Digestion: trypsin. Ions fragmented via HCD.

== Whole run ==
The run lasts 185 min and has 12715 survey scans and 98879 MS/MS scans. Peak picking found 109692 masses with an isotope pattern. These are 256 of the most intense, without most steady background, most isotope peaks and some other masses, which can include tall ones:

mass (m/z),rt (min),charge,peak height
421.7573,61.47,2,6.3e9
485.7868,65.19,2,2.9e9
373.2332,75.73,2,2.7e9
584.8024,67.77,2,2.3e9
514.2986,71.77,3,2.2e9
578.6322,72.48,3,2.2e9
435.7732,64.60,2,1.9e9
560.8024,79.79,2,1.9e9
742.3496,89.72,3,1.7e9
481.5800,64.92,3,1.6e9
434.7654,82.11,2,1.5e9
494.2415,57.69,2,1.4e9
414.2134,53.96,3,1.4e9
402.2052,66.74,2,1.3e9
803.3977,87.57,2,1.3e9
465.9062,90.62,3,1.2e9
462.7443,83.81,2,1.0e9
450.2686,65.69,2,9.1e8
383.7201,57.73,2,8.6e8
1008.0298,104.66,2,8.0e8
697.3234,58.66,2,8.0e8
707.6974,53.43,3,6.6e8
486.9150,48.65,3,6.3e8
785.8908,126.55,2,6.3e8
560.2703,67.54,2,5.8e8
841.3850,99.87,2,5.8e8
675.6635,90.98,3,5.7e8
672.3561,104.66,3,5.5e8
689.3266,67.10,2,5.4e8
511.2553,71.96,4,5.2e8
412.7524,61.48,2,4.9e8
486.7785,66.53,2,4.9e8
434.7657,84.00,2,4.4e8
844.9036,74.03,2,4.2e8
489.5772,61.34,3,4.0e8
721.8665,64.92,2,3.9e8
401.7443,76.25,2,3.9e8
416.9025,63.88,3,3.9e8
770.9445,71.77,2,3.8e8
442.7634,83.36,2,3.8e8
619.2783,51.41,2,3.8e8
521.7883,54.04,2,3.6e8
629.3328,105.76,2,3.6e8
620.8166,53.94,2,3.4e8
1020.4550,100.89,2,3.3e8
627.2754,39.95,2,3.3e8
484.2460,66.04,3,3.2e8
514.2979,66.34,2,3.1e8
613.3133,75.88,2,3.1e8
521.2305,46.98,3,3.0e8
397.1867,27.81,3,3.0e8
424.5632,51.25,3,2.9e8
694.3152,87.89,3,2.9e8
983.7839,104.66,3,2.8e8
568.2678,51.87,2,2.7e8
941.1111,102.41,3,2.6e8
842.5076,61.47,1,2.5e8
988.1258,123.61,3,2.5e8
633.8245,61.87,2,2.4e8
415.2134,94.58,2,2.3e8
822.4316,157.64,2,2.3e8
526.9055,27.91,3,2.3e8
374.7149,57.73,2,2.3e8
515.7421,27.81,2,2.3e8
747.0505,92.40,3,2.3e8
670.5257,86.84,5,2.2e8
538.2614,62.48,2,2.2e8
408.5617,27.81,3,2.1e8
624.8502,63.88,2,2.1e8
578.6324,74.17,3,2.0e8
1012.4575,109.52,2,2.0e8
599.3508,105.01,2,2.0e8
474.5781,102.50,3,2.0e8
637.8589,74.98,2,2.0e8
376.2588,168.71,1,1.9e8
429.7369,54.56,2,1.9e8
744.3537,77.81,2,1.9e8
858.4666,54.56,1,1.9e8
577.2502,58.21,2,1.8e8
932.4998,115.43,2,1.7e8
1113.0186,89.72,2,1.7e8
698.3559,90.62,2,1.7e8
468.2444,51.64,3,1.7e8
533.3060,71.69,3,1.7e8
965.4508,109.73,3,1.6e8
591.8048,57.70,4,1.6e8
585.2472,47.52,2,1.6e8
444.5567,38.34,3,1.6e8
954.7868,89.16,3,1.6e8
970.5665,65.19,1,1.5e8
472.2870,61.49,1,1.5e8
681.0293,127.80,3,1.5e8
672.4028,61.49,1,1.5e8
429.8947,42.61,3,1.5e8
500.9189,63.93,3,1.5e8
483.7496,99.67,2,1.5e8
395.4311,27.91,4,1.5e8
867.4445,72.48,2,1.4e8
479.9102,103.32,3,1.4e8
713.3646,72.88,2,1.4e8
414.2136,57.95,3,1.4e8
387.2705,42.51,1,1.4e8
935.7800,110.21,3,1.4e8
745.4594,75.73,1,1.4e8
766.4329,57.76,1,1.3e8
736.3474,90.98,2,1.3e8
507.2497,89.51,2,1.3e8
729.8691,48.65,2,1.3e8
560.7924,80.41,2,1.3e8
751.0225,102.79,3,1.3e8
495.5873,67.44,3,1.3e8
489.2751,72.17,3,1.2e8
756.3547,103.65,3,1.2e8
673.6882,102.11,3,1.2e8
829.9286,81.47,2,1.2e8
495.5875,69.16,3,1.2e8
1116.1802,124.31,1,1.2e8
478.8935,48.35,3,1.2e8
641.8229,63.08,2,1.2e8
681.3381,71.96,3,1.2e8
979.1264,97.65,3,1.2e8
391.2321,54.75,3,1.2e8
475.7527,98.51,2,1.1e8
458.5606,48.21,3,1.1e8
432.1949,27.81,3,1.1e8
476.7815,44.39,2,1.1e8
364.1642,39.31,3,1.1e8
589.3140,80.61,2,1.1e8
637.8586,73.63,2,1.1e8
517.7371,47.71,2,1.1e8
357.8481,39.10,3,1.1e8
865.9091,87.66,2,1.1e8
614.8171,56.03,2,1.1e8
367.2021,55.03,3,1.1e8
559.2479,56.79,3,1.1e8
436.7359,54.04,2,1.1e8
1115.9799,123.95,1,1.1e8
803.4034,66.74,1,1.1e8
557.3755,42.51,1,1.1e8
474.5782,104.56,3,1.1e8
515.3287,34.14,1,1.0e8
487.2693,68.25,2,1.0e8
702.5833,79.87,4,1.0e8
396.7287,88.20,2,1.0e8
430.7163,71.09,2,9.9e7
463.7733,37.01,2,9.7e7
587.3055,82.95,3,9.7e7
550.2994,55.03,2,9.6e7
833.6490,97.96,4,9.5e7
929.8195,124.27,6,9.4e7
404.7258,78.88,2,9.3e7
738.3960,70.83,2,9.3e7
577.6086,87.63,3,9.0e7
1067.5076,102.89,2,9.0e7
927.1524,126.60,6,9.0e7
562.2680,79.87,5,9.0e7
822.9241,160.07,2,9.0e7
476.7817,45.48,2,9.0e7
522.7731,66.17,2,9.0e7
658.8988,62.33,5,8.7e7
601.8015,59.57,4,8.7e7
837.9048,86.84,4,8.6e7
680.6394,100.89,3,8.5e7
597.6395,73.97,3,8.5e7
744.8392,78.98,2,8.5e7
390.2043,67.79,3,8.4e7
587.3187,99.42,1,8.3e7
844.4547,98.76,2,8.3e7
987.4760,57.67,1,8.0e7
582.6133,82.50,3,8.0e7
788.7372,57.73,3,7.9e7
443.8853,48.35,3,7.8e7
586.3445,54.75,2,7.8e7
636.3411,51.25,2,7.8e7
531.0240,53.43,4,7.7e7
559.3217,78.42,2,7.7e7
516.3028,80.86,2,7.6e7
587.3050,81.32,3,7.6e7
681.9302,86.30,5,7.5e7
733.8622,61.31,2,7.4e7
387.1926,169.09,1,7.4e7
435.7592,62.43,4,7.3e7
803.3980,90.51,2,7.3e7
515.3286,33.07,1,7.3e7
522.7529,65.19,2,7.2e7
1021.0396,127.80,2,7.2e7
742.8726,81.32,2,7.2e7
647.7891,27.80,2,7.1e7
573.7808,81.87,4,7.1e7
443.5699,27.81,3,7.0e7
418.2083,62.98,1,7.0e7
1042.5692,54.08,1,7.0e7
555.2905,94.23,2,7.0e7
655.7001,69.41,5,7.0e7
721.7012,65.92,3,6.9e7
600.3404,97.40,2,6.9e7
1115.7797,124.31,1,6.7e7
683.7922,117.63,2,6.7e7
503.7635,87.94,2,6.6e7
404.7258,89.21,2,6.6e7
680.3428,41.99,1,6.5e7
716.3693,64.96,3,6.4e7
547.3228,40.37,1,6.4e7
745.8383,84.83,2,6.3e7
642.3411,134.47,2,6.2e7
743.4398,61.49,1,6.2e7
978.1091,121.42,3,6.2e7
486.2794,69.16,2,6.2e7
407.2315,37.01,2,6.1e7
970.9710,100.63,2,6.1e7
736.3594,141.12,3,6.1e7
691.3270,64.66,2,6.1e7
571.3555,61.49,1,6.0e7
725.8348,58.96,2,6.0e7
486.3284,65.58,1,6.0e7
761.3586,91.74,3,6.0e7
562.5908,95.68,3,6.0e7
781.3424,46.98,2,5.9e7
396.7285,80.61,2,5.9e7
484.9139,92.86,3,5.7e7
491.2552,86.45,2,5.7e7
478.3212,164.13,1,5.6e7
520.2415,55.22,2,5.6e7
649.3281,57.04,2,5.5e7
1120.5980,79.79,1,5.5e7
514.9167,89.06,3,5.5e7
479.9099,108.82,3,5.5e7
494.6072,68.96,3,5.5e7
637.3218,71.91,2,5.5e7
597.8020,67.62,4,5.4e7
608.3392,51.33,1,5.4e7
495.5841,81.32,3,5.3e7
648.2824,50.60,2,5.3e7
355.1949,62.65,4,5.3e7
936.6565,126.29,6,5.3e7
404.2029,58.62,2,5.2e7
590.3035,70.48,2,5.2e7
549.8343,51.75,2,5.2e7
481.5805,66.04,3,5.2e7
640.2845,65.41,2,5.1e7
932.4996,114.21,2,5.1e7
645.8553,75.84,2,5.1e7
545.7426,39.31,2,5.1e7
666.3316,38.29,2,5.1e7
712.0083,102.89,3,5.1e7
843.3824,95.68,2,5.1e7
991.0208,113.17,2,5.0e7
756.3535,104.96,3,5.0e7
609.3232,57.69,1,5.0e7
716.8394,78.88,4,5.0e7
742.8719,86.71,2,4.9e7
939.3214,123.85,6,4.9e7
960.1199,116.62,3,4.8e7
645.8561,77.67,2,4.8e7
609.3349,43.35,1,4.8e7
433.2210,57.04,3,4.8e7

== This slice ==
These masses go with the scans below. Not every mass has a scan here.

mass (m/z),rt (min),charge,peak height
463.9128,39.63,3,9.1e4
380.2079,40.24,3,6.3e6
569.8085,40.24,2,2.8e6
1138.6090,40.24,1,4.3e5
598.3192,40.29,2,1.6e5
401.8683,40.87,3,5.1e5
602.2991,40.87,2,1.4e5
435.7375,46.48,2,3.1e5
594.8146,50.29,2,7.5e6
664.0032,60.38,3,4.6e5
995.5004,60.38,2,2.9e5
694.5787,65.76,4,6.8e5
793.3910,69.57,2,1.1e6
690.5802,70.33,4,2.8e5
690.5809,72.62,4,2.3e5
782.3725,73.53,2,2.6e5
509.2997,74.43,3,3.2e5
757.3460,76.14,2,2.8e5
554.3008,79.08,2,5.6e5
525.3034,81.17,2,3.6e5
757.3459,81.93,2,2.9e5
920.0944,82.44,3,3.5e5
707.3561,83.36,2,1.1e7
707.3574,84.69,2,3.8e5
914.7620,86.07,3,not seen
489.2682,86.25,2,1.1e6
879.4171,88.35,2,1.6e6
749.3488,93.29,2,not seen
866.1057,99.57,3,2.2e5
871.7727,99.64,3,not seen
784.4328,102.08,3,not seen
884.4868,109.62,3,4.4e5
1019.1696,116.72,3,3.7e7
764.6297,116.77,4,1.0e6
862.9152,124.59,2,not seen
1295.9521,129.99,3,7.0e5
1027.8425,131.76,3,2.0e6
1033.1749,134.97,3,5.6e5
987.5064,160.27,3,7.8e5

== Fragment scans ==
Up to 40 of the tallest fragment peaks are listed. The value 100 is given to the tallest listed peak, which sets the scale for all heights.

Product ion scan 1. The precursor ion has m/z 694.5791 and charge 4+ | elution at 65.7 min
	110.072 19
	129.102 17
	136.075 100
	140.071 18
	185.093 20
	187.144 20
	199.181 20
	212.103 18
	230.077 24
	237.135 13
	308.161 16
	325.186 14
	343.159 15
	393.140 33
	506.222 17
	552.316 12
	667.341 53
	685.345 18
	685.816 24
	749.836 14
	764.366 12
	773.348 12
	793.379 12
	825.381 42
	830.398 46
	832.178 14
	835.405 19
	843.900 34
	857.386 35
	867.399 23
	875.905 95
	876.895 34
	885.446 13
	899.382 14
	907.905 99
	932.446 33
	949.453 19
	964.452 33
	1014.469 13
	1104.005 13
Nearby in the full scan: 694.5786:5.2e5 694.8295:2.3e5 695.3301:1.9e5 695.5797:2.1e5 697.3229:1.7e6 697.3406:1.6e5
Annotated peaks: 764.366 y7, 835.405 y8 +A, 949.453 y9 +N, 685.816 y12²⁺ +M[Oxidation]HH, 749.836 y13²⁺ +Q, 857.386 y15²⁺ +SQ, 907.905 y16²⁺ +T, 964.452 y17²⁺ +I, 685.345 b6, 825.381 y15-CH4SO²⁺, 875.905 y16-CH4SO²⁺, 899.382 y16-NH3²⁺, 932.446 y17-CH4SO²⁺, 212.103 b2-H2O, 325.186 b3-H2O, 552.316 b5-H2O, 667.341 b6-H2O, 830.398 b7-H2O, 230.077 internal ND, 343.159 internal IND, 393.140 internal NDY, 506.222 internal INDY, 110.072 immonium H, 136.075 immonium Y
Potential peptides:
#1 QTIINDYITSQQM[Oxidation]HHNAATAM[Oxidation]AQR, probability 0.90

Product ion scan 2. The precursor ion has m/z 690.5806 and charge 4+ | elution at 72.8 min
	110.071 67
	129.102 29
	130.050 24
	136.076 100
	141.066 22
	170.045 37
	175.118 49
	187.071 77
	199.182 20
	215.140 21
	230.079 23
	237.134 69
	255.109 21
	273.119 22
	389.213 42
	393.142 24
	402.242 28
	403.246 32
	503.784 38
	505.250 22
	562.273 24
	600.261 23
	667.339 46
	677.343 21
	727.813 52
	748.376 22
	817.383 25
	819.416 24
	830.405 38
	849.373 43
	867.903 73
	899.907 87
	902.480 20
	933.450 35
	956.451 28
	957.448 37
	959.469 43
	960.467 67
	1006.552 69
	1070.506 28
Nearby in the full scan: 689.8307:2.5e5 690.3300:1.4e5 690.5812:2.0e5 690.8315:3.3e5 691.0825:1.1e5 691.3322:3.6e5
Compared with scan 1, the neutral mass is about 15.99 Da lighter. Shifted by that mass, divided by the ion's charge: that scan's y7 to 748.376, y8 to 819.416, y9 to 933.450, y15²⁺ to 849.373, y16²⁺ to 899.907.
Annotated peaks: 175.118 y1 +R, 505.250 y4 +MAQ, 677.343 y6 +TA, 748.376 y7 +A, 819.416 y8 +A, 933.450 y9 +N, 1070.506 y10 +H, 849.373 y15²⁺, 899.907 y16²⁺ +T, 956.451 y17²⁺ +I, 817.383 y15-CH4SO²⁺, 867.903 y16-CH4SO²⁺, 667.339 b6-H2O, 830.405 b7-H2O, 393.142 internal NDY, 110.071 immonium H, 136.076 immonium Y
Potential peptides:
#1 QTIINDYITSQQM[Oxidation]HHNAATAMAQR, probability 0.90

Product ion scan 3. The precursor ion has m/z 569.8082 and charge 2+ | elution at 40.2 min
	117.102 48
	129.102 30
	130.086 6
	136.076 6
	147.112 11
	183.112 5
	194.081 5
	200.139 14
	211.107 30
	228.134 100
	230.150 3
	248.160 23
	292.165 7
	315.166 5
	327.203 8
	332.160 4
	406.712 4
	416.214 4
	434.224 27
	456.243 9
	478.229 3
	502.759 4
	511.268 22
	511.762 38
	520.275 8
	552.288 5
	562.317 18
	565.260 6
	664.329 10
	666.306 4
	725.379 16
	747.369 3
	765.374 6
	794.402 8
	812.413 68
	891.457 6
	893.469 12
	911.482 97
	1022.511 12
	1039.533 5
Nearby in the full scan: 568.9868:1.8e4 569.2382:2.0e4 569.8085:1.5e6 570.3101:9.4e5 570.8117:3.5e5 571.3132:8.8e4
Annotated peaks: 147.112 y1 +K, 248.160 y2 +T, 434.224 y4 +GE, 562.317 y5 +K, 725.379 y6 +Y, 812.413 y7 +S, 406.712 y7²⁺, 911.482 y8 +V, 456.243 y8²⁺, 1039.533 y9 +Q, 520.275 y9²⁺, 228.134 b2 +VQ, 327.203 b3 +V, 891.457 b8, 129.102 y1-H2O, 130.086 y1-NH3, 230.150 y2-H2O, 416.214 y4-H2O, 794.402 y7-H2O, 893.469 y8-H2O, 1022.511 y9-NH3, 511.268 y9-H2O²⁺, 511.762 y9-NH3²⁺, 211.107 b2-NH3, 200.139 a2, 292.165 internal YK, 315.166 internal QVS, 478.229 internal QVSY, 136.076 immonium Y
Potential peptides:
#1 VQVSYKGETK, probability 0.99

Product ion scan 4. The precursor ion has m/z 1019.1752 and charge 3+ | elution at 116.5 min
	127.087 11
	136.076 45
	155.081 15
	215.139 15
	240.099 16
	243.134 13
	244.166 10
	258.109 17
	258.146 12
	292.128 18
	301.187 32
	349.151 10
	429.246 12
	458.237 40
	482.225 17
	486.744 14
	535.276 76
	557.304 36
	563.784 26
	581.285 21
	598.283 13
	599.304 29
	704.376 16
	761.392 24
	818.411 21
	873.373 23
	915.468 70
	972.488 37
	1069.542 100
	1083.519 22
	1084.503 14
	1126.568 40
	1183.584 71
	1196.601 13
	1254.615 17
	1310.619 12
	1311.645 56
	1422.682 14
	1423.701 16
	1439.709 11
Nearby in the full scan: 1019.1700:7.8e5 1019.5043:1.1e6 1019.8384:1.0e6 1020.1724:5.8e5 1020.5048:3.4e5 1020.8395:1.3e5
Annotated peaks: 244.166 y2 +PK, 301.187 y3 +G, 429.246 y4 +Q, 557.304 y6 +GA, 704.376 y7 +F, 761.392 y8 +G, 818.411 y9 +G, 915.468 y10 +P, 458.237 y10²⁺, 972.488 y11 +G, 486.744 y11²⁺, 1069.542 y12 +P, 535.276 y12²⁺, 1126.568 y13 +G, 563.784 y13²⁺, 1183.584 y14 +G, 1254.615 y15 +A, 1311.645 y16 +G, 1439.709 y17 +Q, 243.134 b2 +EL, 599.304 b5 +EQV, 873.373 b7 +C[Carbamidomethyl]N, 1083.519 b9 +PI, 1196.601 b10 +I, 1422.682 y17-NH3, 482.225 b4-H2O, 581.285 b5-H2O, 215.139 a2, 127.087 internal GP-CO, 155.081 internal GP, 240.099 internal EQ-H2O, 258.109 internal EQ, 258.146 internal ISG, 292.128 internal YQ, 349.151 internal YQG, 136.076 immonium Y
Potential peptides:
#1 ELEQVC[Carbamidomethyl]NPIISGLYQGAGGPGPGGFGAQGPK, probability 0.90

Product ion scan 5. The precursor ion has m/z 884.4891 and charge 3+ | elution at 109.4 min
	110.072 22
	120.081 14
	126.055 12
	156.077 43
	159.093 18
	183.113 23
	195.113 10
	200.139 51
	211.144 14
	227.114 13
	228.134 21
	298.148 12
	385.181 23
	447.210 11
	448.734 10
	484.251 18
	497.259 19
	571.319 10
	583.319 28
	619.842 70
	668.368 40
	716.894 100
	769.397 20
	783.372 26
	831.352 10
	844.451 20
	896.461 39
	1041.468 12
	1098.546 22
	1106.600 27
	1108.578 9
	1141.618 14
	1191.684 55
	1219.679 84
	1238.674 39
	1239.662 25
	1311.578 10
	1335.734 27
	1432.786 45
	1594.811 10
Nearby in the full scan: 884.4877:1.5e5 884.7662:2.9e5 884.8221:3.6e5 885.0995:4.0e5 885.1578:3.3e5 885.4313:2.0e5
Annotated peaks: 844.451 y8, 1141.618 y11 +PSL, 571.319 y11²⁺, 1238.674 y12 +P, 619.842 y12²⁺, 1335.734 y13 +P, 668.368 y13²⁺, 1432.786 y14 +P, 716.894 y14²⁺, 783.372 b7, 896.461 b8 +L, 448.734 b8²⁺, 497.259 b9²⁺ +P, 1106.600 b10 +L, 1219.679 b11 +L, 1239.662 y24-NH3²⁺, 1191.684 a11, 195.113 internal PP, 211.144 internal LP
Potential peptides:
#1 RNPNATELPLLPPPPSLPTIGAETR, probability 0.90

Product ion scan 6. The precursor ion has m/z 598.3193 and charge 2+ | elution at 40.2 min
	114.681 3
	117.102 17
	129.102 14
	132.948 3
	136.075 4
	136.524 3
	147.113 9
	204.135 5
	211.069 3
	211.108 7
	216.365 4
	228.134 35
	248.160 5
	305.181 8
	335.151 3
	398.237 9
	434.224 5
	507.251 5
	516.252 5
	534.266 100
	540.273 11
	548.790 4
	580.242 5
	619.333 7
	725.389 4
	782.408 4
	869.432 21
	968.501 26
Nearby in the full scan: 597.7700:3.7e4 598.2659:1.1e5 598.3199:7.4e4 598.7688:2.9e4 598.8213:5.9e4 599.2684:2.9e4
Relative to scan 3, the neutral mass is about 57.02 Da heavier. Recurring here: scan 3's b2, y1, y2 and y4. Moved by the same mass, divided by the ion's charge: that scan's y5 to 619.333, y6 to 782.408, y7 to 869.432, y8 to 968.501, y9²⁺ to 548.790.
Annotated peaks: 147.113 y1 +K, 248.160 y2 +T, 434.224 y4 +GE, 619.333 y5 +K[Carbamidomethyl], 782.408 y6 +Y, 869.432 y7 +S, 968.501 y8 +V, 548.790 y9²⁺ +Q, 228.134 b2 +VQ, 129.102 y1-H2O, 540.273 y9-NH3²⁺, 211.108 b2-NH3, 136.075 immonium Y
Potential peptides:
#1 VQVSYK[Carbamidomethyl]GETK, probability 0.70

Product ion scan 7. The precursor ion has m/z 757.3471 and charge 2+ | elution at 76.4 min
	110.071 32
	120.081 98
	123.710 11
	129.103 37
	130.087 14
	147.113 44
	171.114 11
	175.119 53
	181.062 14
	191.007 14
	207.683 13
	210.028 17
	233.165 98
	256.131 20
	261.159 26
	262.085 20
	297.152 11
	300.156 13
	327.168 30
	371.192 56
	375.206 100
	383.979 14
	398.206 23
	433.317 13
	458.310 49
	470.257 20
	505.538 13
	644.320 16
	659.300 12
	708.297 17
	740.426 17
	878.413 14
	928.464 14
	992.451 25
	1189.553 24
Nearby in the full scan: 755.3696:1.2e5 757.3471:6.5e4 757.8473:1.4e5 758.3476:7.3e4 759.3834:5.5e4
Annotated peaks: 147.113 y1 +K, 708.297 y6, 878.413 y8 +GL, 992.451 y9 +N, 261.159 b2 +FI, 375.206 b3 +N, 129.103 y1-H2O, 130.087 y1-NH3, 233.165 a2, 171.114 internal GL, 262.085 internal NM[Oxidation], 120.081 immonium F
Potential peptides:
#1 FINM[Oxidation]NGLM[Oxidation]ADPMK, probability 0.99

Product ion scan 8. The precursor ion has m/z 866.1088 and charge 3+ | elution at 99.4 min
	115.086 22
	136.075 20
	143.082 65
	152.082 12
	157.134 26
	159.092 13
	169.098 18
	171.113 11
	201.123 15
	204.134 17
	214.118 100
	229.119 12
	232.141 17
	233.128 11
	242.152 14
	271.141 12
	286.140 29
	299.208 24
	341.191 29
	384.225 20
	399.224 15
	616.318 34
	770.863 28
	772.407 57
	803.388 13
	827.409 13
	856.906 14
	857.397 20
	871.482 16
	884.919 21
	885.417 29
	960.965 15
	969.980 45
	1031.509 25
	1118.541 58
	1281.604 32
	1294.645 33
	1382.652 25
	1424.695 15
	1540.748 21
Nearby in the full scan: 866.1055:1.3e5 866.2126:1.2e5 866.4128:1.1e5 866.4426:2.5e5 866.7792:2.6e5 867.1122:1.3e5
Annotated peaks: 204.134 y2 +GK, 341.191 y3 +H, 616.318 y5 +FQ, 772.407 y7 +GV, 871.482 y8 +V, 1031.509 y9 +C[Carbamidomethyl], 1118.541 y10 +S, 1281.604 y11 +Y, 1382.652 y12 +T, 770.863 y14²⁺ +GT, 827.409 y15²⁺ +L, 884.919 y16²⁺ +D, 969.980 y18²⁺ +GI, 960.965 y18-H2O²⁺, 115.086 internal AA-CO, 143.082 internal AA, 171.113 internal IG, 201.123 internal ID-CO, 214.118 internal AAA, 229.119 internal ID, 242.152 internal AIG, 286.140 internal GID, 399.224 internal IGID, 136.075 immonium Y, 885.417 y16²⁺ M+1
Potential peptides:
#1 MAKAAAIGIDLGTTYSC[Carbamidomethyl]VGVFQHGK picked at isotope +1, probability 0.99

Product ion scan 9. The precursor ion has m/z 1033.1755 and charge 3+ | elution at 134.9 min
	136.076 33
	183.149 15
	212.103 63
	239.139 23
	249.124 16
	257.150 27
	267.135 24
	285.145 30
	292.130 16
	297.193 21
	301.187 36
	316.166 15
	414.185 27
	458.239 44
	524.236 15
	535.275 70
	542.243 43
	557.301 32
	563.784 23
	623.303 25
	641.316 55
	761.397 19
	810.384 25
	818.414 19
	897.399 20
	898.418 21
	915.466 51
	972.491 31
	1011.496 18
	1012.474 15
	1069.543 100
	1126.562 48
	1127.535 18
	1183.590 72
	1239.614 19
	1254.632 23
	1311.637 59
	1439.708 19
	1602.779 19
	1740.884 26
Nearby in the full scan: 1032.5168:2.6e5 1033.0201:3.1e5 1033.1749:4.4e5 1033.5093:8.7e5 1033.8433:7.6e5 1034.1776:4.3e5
Relative to scan 4, the neutral mass is about 42.00 Da heavier. Recurring here: scan 4's y12, y12²⁺, y13, y13²⁺, y14, y15, y16 and y17. Shifted by that mass: scan 4's b5 to 641.316.
Annotated peaks: 301.187 y3 +GPK, 557.301 y6 +GAQ, 761.397 y8 +GF, 818.414 y9 +G, 915.466 y10 +P, 458.239 y10²⁺, 972.491 y11 +G, 1069.543 y12 +P, 535.275 y12²⁺, 1126.562 y13 +G, 563.784 y13²⁺, 1183.590 y14 +G, 1254.632 y15 +A, 1311.637 y16 +G, 1439.708 y17 +Q, 1602.779 y18 +Y, 285.145 b2 +[Acetyl]-EL, 414.185 b3 +E, 542.243 b4 +Q, 641.316 b5 +V, 267.135 b2-H2O, 524.236 b4-H2O, 623.303 b5-H2O, 257.150 a2, 212.103 internal NP, 292.130 internal YQ, 136.076 immonium Y
Potential peptides:
#1 [Acetyl]-ELEQVC[Carbamidomethyl]NPIISGLYQGAGGPGPGGFGAQGPK, probability 0.85

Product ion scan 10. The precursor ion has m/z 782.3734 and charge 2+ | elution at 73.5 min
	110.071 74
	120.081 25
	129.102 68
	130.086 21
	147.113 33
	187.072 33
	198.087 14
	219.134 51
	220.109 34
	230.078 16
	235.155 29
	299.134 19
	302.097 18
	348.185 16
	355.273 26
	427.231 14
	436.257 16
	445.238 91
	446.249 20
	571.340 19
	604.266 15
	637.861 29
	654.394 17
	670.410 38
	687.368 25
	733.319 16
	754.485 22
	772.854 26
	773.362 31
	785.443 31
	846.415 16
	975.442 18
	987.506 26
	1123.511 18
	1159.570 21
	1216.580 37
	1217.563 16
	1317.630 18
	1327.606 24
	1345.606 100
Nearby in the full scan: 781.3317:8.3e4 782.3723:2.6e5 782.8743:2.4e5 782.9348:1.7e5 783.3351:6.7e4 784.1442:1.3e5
Annotated peaks: 219.134 y2 +IS, 355.273 b3 +KLI, 571.340 b5 +SE, 670.410 b6 +V, 785.443 b7 +D, 987.506 b9 +SD, 1159.570 b11 +GD, 1216.580 b12 +G, 1345.606 b13 +E, 1327.606 b13-H2O, 773.362 p-H2O²⁺, 230.078 internal GDG, 302.097 internal DGE
Potential peptides:
#1 KLISEVDSDGDGEIS, probability 0.99

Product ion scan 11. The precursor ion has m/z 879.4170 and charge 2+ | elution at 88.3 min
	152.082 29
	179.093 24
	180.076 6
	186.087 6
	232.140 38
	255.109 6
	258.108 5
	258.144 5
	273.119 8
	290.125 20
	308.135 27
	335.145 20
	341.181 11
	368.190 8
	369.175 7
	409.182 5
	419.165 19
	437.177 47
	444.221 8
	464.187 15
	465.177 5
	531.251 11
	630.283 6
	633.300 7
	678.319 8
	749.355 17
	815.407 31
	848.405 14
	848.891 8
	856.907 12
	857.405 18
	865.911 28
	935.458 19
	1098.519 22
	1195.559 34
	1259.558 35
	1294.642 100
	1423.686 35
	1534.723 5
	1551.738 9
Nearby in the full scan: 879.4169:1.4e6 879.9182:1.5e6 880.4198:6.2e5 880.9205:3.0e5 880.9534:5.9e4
Annotated peaks: 1259.558 y10, 630.283 y10²⁺, 186.087 b2 +QG, 273.119 b3 +S, 1195.559 y10-CH4SO, 255.109 b3-H2O, 368.190 b4-H2O, 369.175 b4-NH3
Potential peptides:
#1 QGSLLPEELEDQM[Oxidation]PR, probability 0.90

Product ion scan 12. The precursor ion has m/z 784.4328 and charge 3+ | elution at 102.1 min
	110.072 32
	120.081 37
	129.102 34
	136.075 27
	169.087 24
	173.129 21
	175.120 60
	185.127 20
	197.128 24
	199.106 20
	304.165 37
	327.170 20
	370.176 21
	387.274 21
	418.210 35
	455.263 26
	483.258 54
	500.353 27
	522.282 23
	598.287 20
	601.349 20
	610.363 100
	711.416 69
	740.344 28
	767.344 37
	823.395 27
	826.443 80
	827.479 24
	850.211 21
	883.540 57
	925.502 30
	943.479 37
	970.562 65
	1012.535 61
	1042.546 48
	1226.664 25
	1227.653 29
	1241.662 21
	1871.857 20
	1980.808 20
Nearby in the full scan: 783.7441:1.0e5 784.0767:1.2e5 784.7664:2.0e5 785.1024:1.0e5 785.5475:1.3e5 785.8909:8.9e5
Annotated peaks: 175.120 y1 +R, 610.363 y6, 711.416 y7 +T, 826.443 y8 +D, 925.502 y9 +V, 1012.535 y10 +S, 943.479 b9, 1042.546 b10 +V, 1226.664 b12 +IA
Potential peptides:
#1 IKTEDGEGIVIALSVDTPPAAVR, probability 0.90

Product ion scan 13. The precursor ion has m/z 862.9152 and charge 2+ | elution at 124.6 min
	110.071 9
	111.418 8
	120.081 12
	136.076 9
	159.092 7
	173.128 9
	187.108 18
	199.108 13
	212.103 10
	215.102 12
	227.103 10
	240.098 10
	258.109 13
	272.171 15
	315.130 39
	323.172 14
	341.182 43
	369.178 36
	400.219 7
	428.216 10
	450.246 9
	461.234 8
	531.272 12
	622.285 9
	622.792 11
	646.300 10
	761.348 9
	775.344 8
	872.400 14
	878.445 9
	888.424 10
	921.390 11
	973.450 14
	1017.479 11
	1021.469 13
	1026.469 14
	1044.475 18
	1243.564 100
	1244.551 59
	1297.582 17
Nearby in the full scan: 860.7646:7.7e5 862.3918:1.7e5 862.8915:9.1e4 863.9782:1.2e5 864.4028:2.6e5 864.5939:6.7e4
Annotated peaks: 272.171 y2 +PR, 531.272 y4 +QM, 646.300 y5 +D, 775.344 y6 +E, 888.424 y7 +L, 1017.479 y8 +E, 1243.564 y10 +PE, 622.285 y10²⁺, 369.178 b4, 341.182 a4, 622.792 y10²⁺ M+1
Potential peptides:
#1 [Gln->pyro-Glu]-QGSLLPEELEDQMPR, probability 0.99

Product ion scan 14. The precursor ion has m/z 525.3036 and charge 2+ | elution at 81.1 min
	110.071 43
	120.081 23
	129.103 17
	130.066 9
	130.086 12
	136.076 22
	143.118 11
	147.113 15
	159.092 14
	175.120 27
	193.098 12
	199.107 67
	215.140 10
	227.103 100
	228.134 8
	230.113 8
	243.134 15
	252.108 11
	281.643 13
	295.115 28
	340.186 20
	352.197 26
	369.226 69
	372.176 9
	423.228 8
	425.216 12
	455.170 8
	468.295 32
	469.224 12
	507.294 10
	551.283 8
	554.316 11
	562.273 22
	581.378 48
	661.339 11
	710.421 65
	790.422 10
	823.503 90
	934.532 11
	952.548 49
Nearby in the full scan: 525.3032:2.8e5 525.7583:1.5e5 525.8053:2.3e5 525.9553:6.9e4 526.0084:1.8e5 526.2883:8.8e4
Annotated peaks: 175.120 y1 +R, 369.226 y3 +PP, 468.295 y4 +V, 581.378 y5 +L, 710.421 y6 +E, 823.503 y7 +L, 952.548 y8 +E, 227.103 b2 +PE, 340.186 b3 +L, 469.224 b4 +E, 352.197 y3-NH3, 934.532 y8-H2O, 199.107 a2, 215.140 internal EL-CO, 243.134 internal EL, 372.176 internal ELE
Potential peptides:
#1 PELELVPPR, probability 0.99

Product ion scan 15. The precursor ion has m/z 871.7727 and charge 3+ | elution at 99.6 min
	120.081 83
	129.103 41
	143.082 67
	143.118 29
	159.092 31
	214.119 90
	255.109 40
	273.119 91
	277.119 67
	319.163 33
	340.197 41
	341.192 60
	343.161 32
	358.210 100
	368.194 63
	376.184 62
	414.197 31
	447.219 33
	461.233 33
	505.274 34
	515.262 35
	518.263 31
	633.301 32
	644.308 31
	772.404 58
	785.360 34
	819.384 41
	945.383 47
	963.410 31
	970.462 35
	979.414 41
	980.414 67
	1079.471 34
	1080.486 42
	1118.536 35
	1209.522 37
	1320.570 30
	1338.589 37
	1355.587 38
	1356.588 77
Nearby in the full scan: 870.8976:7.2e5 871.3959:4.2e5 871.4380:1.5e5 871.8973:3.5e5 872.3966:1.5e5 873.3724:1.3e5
Annotated peaks: 341.192 y3 +HGK, 772.404 y7, 1118.536 y10 +SC[Carbamidomethyl]V, 129.103 y1-H2O, 120.081 immonium F
Potential peptides:
#1 M[Oxidation]AKAAAIGIDLGTTYSC[Carbamidomethyl]VGVFQHGK picked at isotope +2, probability 0.60

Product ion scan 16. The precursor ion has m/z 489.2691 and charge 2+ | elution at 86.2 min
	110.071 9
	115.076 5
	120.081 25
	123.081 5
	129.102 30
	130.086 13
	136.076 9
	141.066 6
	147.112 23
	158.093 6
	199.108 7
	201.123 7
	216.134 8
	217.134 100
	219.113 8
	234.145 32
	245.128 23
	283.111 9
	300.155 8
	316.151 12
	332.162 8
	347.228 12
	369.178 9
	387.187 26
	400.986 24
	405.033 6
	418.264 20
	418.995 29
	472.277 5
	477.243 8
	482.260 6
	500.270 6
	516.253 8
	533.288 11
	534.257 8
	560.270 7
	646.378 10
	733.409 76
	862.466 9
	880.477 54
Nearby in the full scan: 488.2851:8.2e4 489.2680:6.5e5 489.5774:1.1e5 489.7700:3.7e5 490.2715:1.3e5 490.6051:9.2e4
Annotated peaks: 147.112 y1 +K, 234.145 y2 +S, 347.228 y3 +L, 418.264 y4 +A, 533.288 y5 +D, 646.378 y6 +L, 733.409 y7 +S, 880.477 y8 +F, 245.128 b2 +PF, 332.162 b3 +S, 560.270 b5 +LD, 129.102 y1-H2O, 130.086 y1-NH3, 216.134 y2-H2O, 201.123 y4-NH3²⁺, 862.466 y8-H2O, 217.134 a2, 300.155 internal LDA, 316.151 internal SLD, 387.187 internal SLDA, 120.081 immonium F
Potential peptides:
#1 PFSLDALSK, probability 0.99

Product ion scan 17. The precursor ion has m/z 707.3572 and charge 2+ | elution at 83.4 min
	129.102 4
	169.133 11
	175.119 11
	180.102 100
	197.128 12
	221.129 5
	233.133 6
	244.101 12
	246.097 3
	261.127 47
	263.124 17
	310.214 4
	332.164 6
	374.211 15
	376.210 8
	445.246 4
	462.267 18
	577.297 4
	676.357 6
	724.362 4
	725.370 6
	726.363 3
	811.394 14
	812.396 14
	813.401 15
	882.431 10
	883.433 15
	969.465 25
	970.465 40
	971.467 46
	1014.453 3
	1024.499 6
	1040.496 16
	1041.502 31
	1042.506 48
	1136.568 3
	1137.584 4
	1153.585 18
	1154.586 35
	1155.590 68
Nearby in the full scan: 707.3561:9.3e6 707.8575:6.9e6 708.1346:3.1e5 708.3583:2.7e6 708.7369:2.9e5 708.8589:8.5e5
Annotated peaks: 175.119 y1 +R, 462.267 y4 +STV, 577.297 y5 +D, 724.362 y6 +F, 811.394 y7 +S, 882.431 y8 +A, 969.465 y9 +S, 1040.496 y10 +A, 1153.585 y11 +L, 261.127 b2 +IM[Oxidation], 374.211 b3 +L, 445.246 b4 +A, 1136.568 y11-NH3, 197.128 b2-CH4SO, 310.214 b3-CH4SO, 233.133 a2, 332.164 internal M[Oxidation]LA, 812.396 y7 M+1
Potential peptides:
#1 IM[Oxidation]LASASFDSTVR, probability 0.50
#2 LM[Oxidation]LASASFDSTVR, probability 0.50
Leucine and isoleucine cannot be told apart here.

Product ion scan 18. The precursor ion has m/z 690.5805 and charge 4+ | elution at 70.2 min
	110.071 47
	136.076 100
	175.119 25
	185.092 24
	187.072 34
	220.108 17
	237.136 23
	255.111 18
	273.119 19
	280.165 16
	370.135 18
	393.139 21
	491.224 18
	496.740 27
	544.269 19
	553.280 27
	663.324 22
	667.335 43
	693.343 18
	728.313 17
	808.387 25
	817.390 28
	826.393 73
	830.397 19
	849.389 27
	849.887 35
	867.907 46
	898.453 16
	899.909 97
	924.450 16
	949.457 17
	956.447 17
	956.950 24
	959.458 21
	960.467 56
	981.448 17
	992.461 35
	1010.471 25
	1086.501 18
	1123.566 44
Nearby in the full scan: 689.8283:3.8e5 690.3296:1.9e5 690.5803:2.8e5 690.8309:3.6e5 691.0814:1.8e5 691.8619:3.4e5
Same precursor as scan 2, but 3 min earlier. A modification may sit on another residue here, which would move the fragments between the two sites. Shared peaks include that scan's y1, y15²⁺, y16²⁺ and y17²⁺.
Annotated peaks: 175.119 y1 +R, 693.343 y6, 949.457 y9 +NAA, 1086.501 y10 +H, 849.389 y15²⁺, 899.909 y16²⁺ +T, 956.447 y17²⁺ +I, 817.390 y8-H2O, 867.907 y16-CH4SO²⁺, 924.450 y17-CH4SO²⁺, 667.335 b6-H2O, 830.397 b7-H2O, 393.139 internal NDY, 110.071 immonium H, 136.076 immonium Y, 849.887 y15²⁺ M+1, 956.950 y17²⁺ M+1
Potential peptides:
#1 QTIINDYITSQQMHHNAATAM[Oxidation]AQR, probability 0.90

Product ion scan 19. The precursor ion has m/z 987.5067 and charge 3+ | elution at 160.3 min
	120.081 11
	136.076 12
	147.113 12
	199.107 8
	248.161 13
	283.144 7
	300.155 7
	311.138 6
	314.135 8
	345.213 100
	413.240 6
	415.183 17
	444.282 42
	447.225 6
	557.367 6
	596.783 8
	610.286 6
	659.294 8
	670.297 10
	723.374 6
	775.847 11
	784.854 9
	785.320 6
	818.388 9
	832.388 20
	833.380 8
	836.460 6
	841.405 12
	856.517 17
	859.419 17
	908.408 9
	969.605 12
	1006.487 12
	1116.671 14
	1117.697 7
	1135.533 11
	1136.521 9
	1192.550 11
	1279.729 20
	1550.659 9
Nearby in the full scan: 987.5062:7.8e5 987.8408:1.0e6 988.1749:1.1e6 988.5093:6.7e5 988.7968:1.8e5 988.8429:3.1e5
Annotated peaks: 147.113 y1 +K, 248.161 y2 +T, 345.213 y3 +P, 444.282 y4 +V, 557.367 y5 +L, 856.517 y8 +ADL, 969.605 y9 +L, 1116.671 y10 +F, 1279.729 y11 +Y, 199.107 b2 +TP, 314.135 b3 +D, 415.183 b4 +T, 859.419 b8, 1006.487 b9 +F, 1135.533 b10 +E, 1192.550 b11 +G, 841.405 b8-H2O, 283.144 internal YF-CO, 300.155 internal LAD, 311.138 internal YF, 413.240 internal LADL, 447.225 internal LFEG, 120.081 immonium F, 136.076 immonium Y
Potential peptides:
#1 TPDTPFSLFEGM[Oxidation]AGTIYFLADLLVPTK, probability 0.98

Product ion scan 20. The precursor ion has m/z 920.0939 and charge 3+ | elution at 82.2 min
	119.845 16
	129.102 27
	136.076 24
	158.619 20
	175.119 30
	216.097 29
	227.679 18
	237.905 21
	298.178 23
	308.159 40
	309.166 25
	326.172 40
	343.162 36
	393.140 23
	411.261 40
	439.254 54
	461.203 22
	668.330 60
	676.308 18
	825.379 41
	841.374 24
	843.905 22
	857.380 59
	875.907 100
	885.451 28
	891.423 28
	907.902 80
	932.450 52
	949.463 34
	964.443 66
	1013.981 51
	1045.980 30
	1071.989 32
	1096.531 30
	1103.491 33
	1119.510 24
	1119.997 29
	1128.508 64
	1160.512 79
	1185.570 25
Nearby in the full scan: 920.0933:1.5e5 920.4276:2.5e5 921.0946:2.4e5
Against scan 1, the neutral mass is about 17.03 Da lighter. Shared peaks include scan 1's y9, y15²⁺, y16²⁺ and y17²⁺. Moved by the same mass: scan 1's b6 to 668.330.
Annotated peaks: 175.119 y1 +R, 949.463 y9, 857.380 y15²⁺, 907.902 y16²⁺ +T, 964.443 y17²⁺ +I, 1045.980 y18²⁺ +Y, 1103.491 y19²⁺ +D, 1160.512 y20²⁺ +N, 326.172 b3 +[Gln->pyro-Glu]-QTI, 439.254 b4 +I, 668.330 b6 +ND, 1119.510 b20²⁺, 676.308 y6-NH3, 885.451 y9-CH4SO, 825.379 y15-CH4SO²⁺, 875.907 y16-CH4SO²⁺, 932.450 y17-CH4SO²⁺, 1013.981 y18-CH4SO²⁺, 1128.508 y20-CH4SO²⁺, 308.159 b3-H2O, 298.178 a3, 411.261 a4, 216.097 internal SQ, 343.162 internal IND, 393.140 internal NDY, 136.076 immonium Y
Potential peptides:
#1 [Gln->pyro-Glu]-QTIINDYITSQQM[Oxidation]HHNAATAM[Oxidation]AQR, probability 0.90

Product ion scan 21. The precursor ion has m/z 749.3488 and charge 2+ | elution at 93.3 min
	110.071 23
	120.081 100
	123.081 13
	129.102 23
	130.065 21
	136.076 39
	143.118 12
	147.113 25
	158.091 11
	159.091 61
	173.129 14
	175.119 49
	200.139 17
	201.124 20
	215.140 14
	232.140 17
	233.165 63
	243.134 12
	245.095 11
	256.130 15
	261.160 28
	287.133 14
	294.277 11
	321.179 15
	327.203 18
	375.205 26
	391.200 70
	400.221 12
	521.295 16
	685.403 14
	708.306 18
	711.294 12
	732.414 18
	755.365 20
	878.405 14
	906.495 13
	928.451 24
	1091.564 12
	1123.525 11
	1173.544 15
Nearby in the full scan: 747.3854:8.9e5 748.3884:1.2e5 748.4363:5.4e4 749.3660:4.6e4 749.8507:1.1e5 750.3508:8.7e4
Compared with scan 7, this peptide measures about 16.00 Da lighter. Recurring here: scan 7's b2, b3, y1, y6 and y8.
Annotated peaks: 147.113 y1 +K, 391.200 y3 +PM[Oxidation], 708.306 y6 +MAD, 878.405 y8 +GL, 261.160 b2 +FI, 375.205 b3 +N, 129.102 y1-H2O, 327.203 y3-CH4SO, 928.451 y9-CH4SO, 1173.544 y11-CH4SO, 233.165 a2, 120.081 immonium F
Potential peptides:
#1 FINMNGLMADPM[Oxidation]K, probability 0.98

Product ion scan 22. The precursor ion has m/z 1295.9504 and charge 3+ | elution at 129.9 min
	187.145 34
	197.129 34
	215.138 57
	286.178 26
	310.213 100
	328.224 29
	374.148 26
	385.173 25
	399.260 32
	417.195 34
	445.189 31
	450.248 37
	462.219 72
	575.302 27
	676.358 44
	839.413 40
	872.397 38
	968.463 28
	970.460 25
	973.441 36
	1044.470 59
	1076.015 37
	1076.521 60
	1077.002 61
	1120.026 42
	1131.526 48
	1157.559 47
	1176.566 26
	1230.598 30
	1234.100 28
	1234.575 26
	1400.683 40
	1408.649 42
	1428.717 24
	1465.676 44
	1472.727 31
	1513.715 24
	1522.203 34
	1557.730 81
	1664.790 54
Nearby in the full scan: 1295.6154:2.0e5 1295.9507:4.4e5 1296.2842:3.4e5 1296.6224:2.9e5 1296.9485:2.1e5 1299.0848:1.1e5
Annotated peaks: no ion series assigned
Potential peptides: unassigned

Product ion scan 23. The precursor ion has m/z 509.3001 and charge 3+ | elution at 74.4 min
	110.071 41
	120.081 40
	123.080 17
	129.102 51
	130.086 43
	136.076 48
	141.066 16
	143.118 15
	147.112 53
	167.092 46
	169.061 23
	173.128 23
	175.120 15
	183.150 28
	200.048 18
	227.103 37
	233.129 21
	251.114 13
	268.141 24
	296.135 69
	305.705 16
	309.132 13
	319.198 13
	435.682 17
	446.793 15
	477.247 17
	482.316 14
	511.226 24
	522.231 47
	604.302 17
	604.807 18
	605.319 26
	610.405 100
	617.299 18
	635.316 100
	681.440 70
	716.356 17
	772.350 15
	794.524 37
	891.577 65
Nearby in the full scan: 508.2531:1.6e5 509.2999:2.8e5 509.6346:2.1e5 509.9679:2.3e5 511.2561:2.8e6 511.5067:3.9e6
Annotated peaks: 147.112 y1 +K, 610.405 y5, 305.705 y5²⁺, 681.440 y6 +A, 794.524 y7 +L, 891.577 y8 +P, 296.135 b2 +[Carbamidomethyl]-HT, 522.231 b4 +PE, 635.316 b5 +L, 129.102 y1-H2O, 130.086 y1-NH3, 617.299 b5-H2O, 167.092 a1, 268.141 a2, 227.103 internal PE, 110.071 immonium H
Potential peptides:
#1 [Carbamidomethyl]-HTPELPLAPRPLK, probability 0.45
#2 H[Carbamidomethyl]TPELPLAPRPLK, probability 0.25
Positional isomers that this scan does not fully resolve.

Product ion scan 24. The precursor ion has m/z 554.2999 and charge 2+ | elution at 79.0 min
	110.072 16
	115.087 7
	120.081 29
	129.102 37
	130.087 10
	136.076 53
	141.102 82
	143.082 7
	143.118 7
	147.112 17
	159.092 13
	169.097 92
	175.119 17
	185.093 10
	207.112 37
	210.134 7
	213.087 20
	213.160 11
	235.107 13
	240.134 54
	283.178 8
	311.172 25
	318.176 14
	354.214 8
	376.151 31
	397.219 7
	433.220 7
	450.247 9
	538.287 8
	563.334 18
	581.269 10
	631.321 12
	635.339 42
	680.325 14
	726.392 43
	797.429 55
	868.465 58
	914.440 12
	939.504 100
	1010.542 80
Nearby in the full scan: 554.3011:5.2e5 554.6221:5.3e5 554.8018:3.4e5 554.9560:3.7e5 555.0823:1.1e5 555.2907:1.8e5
Annotated peaks: 175.119 y1 +R, 450.247 y3 +FQ, 563.334 y4 +L, 726.392 y5 +Y, 797.429 y6 +A, 868.465 y7 +A, 939.504 y8 +A, 1010.542 y9 +A, 169.097 b2 +PA, 240.134 b3 +A, 311.172 b4 +A, 433.220 y3-NH3, 141.102 a2, 283.178 a4, 115.087 internal AA-CO, 143.082 internal AA, 207.112 internal AY-CO, 235.107 internal AY, 120.081 immonium F, 136.076 immonium Y
Potential peptides:
#1 PAAAAYLFQR, probability 0.99

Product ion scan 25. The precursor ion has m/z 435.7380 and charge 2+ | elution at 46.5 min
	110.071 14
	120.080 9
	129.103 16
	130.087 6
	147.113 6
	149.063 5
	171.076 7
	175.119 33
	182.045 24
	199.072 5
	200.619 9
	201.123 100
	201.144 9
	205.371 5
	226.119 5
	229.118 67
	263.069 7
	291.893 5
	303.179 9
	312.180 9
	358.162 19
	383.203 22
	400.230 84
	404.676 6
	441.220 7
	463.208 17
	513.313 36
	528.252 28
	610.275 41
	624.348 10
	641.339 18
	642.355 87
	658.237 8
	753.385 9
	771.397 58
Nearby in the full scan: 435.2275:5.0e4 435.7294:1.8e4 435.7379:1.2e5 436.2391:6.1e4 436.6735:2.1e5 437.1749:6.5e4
Annotated peaks: 175.119 y1 +R, 303.179 y2 +Q, 400.230 y3 +P, 513.313 y4 +I, 642.355 y5 +E, 771.397 y6 +E, 229.118 b2 +VE, 358.162 b3 +E, 383.203 y3-NH3, 624.348 y5-H2O, 753.385 y6-H2O, 201.123 a2, 226.119 internal PQ
Potential peptides:
#1 VEEIPQR, probability 0.99

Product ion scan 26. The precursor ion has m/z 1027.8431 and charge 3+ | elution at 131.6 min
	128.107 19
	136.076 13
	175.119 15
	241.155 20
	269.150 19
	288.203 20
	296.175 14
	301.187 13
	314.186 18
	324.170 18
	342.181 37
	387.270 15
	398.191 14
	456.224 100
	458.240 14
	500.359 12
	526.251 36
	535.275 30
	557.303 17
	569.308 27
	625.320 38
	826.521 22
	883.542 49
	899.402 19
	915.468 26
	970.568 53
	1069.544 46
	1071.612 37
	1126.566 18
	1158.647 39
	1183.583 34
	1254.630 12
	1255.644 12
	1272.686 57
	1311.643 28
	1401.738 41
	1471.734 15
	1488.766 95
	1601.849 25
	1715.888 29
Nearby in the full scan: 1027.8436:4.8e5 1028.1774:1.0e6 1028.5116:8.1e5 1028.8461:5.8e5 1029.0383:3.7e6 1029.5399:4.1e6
Annotated peaks: 301.187 y3 +GPK, 557.303 y6 +GAQ, 915.468 y10, 458.240 y10²⁺, 1069.544 y12 +PG, 535.275 y12²⁺, 1126.566 y13 +G, 1183.583 y14 +G, 1254.630 y15 +A, 1311.643 y16 +G, 269.150 b2 +[Delta:H(2)C(2)]-EL, 398.191 b3 +E, 526.251 b4 +Q, 625.320 b5 +V, 899.402 b7 +C[Carbamidomethyl]N, 241.155 a2, 136.076 immonium Y
Potential peptides:
#1 [Delta:H(2)C(2)]-ELEQVC[Carbamidomethyl]NPIISGLYQGAGGPGPGGFGAQGPK, probability 0.40

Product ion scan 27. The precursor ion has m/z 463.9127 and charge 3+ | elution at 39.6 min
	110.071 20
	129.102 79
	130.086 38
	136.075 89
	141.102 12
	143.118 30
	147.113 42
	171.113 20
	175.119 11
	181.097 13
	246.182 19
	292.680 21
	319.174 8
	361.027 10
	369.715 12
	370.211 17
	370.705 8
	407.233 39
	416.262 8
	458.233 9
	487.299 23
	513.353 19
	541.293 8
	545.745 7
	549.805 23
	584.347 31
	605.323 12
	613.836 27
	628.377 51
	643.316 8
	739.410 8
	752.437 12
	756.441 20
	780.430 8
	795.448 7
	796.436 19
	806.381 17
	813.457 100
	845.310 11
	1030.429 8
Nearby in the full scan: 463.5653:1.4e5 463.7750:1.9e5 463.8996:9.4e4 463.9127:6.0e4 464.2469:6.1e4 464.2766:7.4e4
Annotated peaks: 175.119 y1 +R, 416.262 y3 +QI, 487.299 y4 +A, 584.347 y5 +P, 292.680 y5²⁺, 549.805 y9²⁺, 613.836 y10²⁺ +Q, 806.381 b6, 541.293 y9-NH3²⁺, 605.323 y10-NH3²⁺, 458.233 p-NH3³⁺, 136.075 immonium Y
Potential peptides:
#1 YQDRDKPAQIR, probability 0.99

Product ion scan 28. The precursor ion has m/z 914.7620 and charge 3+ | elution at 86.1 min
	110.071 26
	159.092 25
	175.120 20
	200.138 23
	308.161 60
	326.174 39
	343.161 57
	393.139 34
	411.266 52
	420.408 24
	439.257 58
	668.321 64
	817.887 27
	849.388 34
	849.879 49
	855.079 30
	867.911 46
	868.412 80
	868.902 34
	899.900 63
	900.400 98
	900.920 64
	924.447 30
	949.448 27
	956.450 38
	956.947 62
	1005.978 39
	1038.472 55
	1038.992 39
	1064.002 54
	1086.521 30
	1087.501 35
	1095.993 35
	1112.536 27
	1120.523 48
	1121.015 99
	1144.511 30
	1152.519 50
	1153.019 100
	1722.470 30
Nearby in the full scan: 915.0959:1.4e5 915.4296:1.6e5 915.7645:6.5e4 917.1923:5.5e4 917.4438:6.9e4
Compared with scan 20, the neutral mass is about 16.00 Da lighter. The peaks in common include that scan's b3, b4, b6, y1 and y9. Moved by the same mass, divided by the ion's charge: scan 20's y15²⁺ to 849.388, y16²⁺ to 899.900, y17²⁺ to 956.450, y20²⁺ to 1152.519.
Annotated peaks: 175.120 y1 +R, 949.448 y9, 1086.521 y10 +H, 849.388 y15²⁺, 899.900 y16²⁺ +T, 956.450 y17²⁺ +I, 1152.519 y20²⁺ +NDY, 326.174 b3 +[Gln->pyro-Glu]-QTI, 439.257 b4 +I, 668.321 b6 +ND, 867.911 y16-CH4SO²⁺, 1120.523 y20-CH4SO²⁺, 308.161 b3-H2O, 343.161 internal IND, 393.139 internal NDY, 110.071 immonium H, 868.412 y16-CH4SO²⁺ M+1, 900.400 y16²⁺ M+1, 956.947 y17²⁺ M+1, 1121.015 y20-CH4SO²⁺ M+1, 1153.019 y20²⁺ M+1
Potential peptides:
#1 [Gln->pyro-Glu]-QTIINDYITSQQMHHNAATAM[Oxidation]AQR, probability 0.90

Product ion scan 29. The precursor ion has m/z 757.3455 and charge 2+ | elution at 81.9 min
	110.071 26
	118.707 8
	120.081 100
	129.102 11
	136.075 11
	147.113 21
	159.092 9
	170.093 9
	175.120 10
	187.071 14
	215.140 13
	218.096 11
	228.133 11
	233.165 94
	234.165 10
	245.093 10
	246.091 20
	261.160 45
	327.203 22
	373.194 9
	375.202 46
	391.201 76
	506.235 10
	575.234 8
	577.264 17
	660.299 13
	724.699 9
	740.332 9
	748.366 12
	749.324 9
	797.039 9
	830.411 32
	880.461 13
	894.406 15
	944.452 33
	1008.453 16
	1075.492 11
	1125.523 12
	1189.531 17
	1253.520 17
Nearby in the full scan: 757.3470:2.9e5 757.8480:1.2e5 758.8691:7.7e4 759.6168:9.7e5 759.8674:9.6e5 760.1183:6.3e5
Same precursor as scan 7, but 6 min later. A modification may sit on another residue here, which would move the fragments between the two sites. Shared peaks include that scan's b2, b3 and y1.
Annotated peaks: 147.113 y1 +K, 391.201 y3 +PM[Oxidation], 577.264 y5 +AD, 894.406 y8 +GLM[Oxidation], 1253.520 y11 +NMN, 261.160 b2 +FI, 375.202 b3 +N, 1008.453 b9, 129.102 y1-H2O, 327.203 y3-CH4SO, 660.299 y6-CH4SO, 830.411 y8-CH4SO, 944.452 y9-CH4SO, 1075.492 y10-CH4SO, 1189.531 y11-CH4SO, 233.165 a2, 187.071 internal AD, 218.096 internal NM-CO, 228.133 internal IN, 245.093 internal PM[Oxidation], 246.091 internal NM, 120.081 immonium F
Potential peptides:
#1 FINMNGLM[Oxidation]ADPM[Oxidation]K, probability 0.99

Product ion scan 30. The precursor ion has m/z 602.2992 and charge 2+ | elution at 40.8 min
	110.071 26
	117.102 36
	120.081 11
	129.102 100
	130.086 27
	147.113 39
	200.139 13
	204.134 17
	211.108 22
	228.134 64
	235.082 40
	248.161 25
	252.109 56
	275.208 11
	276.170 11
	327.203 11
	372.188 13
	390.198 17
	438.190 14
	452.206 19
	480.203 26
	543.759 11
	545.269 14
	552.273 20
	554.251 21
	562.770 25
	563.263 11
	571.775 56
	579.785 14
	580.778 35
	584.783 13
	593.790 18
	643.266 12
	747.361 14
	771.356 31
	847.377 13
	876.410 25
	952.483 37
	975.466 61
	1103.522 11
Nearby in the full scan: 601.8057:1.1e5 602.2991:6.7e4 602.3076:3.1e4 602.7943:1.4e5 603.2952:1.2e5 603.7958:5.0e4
Annotated peaks: 147.113 y1 +K, 275.208 y2 +K, 952.483 y7, 545.269 y8²⁺ +H, 252.109 b2 +NH, 438.190 b3 +W, 129.102 y1-H2O, 130.086 y1-NH3, 235.082 b2-NH3, 593.790 p-NH3²⁺, 452.206 internal HWQ, 110.071 immonium H, 120.081 immonium F
Potential peptides:
#1 NHWQSEFKK, probability 0.99

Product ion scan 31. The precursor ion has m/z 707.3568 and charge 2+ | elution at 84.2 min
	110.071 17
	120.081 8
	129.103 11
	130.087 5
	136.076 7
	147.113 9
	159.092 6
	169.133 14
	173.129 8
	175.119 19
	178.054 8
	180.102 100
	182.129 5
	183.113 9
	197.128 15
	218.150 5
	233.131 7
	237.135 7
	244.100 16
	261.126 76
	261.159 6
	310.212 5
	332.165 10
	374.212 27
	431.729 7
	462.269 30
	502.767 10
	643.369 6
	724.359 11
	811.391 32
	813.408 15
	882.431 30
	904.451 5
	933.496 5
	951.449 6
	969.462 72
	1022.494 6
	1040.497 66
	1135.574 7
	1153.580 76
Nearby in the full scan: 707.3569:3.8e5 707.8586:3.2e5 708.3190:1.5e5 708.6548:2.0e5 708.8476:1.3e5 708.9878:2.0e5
Annotated peaks: 175.119 y1 +R, 462.269 y4 +STV, 724.359 y6 +FD, 811.391 y7 +S, 882.431 y8 +A, 969.462 y9 +S, 1040.497 y10 +A, 1153.580 y11 +L, 261.126 b2 +IM[Oxidation], 374.212 b3 +L, 951.449 y9-H2O, 1022.494 y10-H2O, 1135.574 y11-H2O, 197.128 b2-CH4SO, 310.212 b3-CH4SO, 233.131 a2, 332.165 internal M[Oxidation]LA, 120.081 immonium F
Potential peptides:
#1 IM[Oxidation]LASASFDSTVR, probability 0.50
#2 LM[Oxidation]LASASFDSTVR, probability 0.50
Leucine and isoleucine cannot be told apart here.

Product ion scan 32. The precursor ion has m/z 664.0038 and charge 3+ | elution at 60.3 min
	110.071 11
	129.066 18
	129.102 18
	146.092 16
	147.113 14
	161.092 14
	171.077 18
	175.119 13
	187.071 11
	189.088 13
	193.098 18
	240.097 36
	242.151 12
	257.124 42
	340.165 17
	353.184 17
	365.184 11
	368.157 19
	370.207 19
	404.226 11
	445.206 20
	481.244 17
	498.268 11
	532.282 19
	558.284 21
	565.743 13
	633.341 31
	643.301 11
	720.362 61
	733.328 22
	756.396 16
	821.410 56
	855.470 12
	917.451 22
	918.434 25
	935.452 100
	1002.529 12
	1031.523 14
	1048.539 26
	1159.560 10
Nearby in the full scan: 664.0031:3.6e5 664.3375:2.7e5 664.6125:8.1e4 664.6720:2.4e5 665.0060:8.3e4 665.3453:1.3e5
Annotated peaks: 175.119 y1 +R, 404.226 y3 +QT, 532.282 y4 +Q, 633.341 y5 +T, 720.362 y6 +S, 821.410 y7 +T, 935.452 y8 +N, 1048.539 y9 +L, 189.088 b2 +ST, 445.206 b4 +QQ, 558.284 b5 +L, 917.451 y8-H2O, 918.434 y8-NH3, 1031.523 y9-NH3, 1159.560 y10-NH3, 171.077 b2-H2O, 161.092 a2, 242.151 internal QL, 257.124 internal QQ, 370.207 internal QQL, 498.268 internal QQLQ
Potential peptides:
#1 STQQLQQQLNTSTQQTR, probability 0.99

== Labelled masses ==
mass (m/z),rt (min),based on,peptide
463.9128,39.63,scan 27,YQDRDKPAQIR
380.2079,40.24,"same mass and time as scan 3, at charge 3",VQVSYKGETK
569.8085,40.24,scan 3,VQVSYKGETK
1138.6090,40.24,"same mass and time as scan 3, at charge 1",VQVSYKGETK
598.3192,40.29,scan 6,VQVSYK[Carbamidomethyl]GETK (uncertain)
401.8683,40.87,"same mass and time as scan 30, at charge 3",NHWQSEFKK
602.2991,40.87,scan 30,NHWQSEFKK
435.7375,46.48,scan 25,VEEIPQR
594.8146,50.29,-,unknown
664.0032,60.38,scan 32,STQQLQQQLNTSTQQTR
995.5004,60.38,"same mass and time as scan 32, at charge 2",STQQLQQQLNTSTQQTR
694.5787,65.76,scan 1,QTIINDYITSQQM[Oxidation]HHNAATAM[Oxidation]AQR
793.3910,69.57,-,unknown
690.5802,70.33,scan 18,QTIINDYITSQQMHHNAATAM[Oxidation]AQR
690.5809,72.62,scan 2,QTIINDYITSQQM[Oxidation]HHNAATAMAQR
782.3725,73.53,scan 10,KLISEVDSDGDGEIS
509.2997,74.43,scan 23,[Carbamidomethyl]-HTPELPLAPRPLK (only a guess)
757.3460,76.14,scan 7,FINM[Oxidation]NGLM[Oxidation]ADPMK
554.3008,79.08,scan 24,PAAAAYLFQR
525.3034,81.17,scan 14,PELELVPPR
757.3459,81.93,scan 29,FINMNGLM[Oxidation]ADPM[Oxidation]K
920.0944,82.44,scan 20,[Gln->pyro-Glu]-QTIINDYITSQQM[Oxidation]HHNAATAM[Oxidation]AQR
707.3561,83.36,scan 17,IM[Oxidation]LASASFDSTVR (I or L uncertain)
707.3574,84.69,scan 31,IM[Oxidation]LASASFDSTVR (I or L uncertain)
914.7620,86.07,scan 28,[Gln->pyro-Glu]-QTIINDYITSQQMHHNAATAM[Oxidation]AQR
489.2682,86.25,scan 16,PFSLDALSK
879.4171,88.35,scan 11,QGSLLPEELEDQM[Oxidation]PR
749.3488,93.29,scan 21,FINMNGLMADPM[Oxidation]K
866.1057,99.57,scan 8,MAKAAAIGIDLGTTYSC[Carbamidomethyl]VGVFQHGK picked at isotope +1
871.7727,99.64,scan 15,M[Oxidation]AKAAAIGIDLGTTYSC[Carbamidomethyl]VGVFQHGK picked at isotope +2 (uncertain)
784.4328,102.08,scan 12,IKTEDGEGIVIALSVDTPPAAVR
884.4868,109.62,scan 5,RNPNATELPLLPPPPSLPTIGAETR
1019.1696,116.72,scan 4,ELEQVC[Carbamidomethyl]NPIISGLYQGAGGPGPGGFGAQGPK
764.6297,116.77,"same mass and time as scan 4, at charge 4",ELEQVC[Carbamidomethyl]NPIISGLYQGAGGPGPGGFGAQGPK
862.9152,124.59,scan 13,[Gln->pyro-Glu]-QGSLLPEELEDQMPR
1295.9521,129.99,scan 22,unknown
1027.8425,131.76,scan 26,[Delta:H(2)C(2)]-ELEQVC[Carbamidomethyl]NPIISGLYQGAGGPGPGGFGAQGPK (only a guess)
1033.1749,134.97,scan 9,[Acetyl]-ELEQVC[Carbamidomethyl]NPIISGLYQGAGGPGPGGFGAQGPK
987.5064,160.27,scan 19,TPDTPFSLFEGM[Oxidation]AGTIYFLADLLVPTK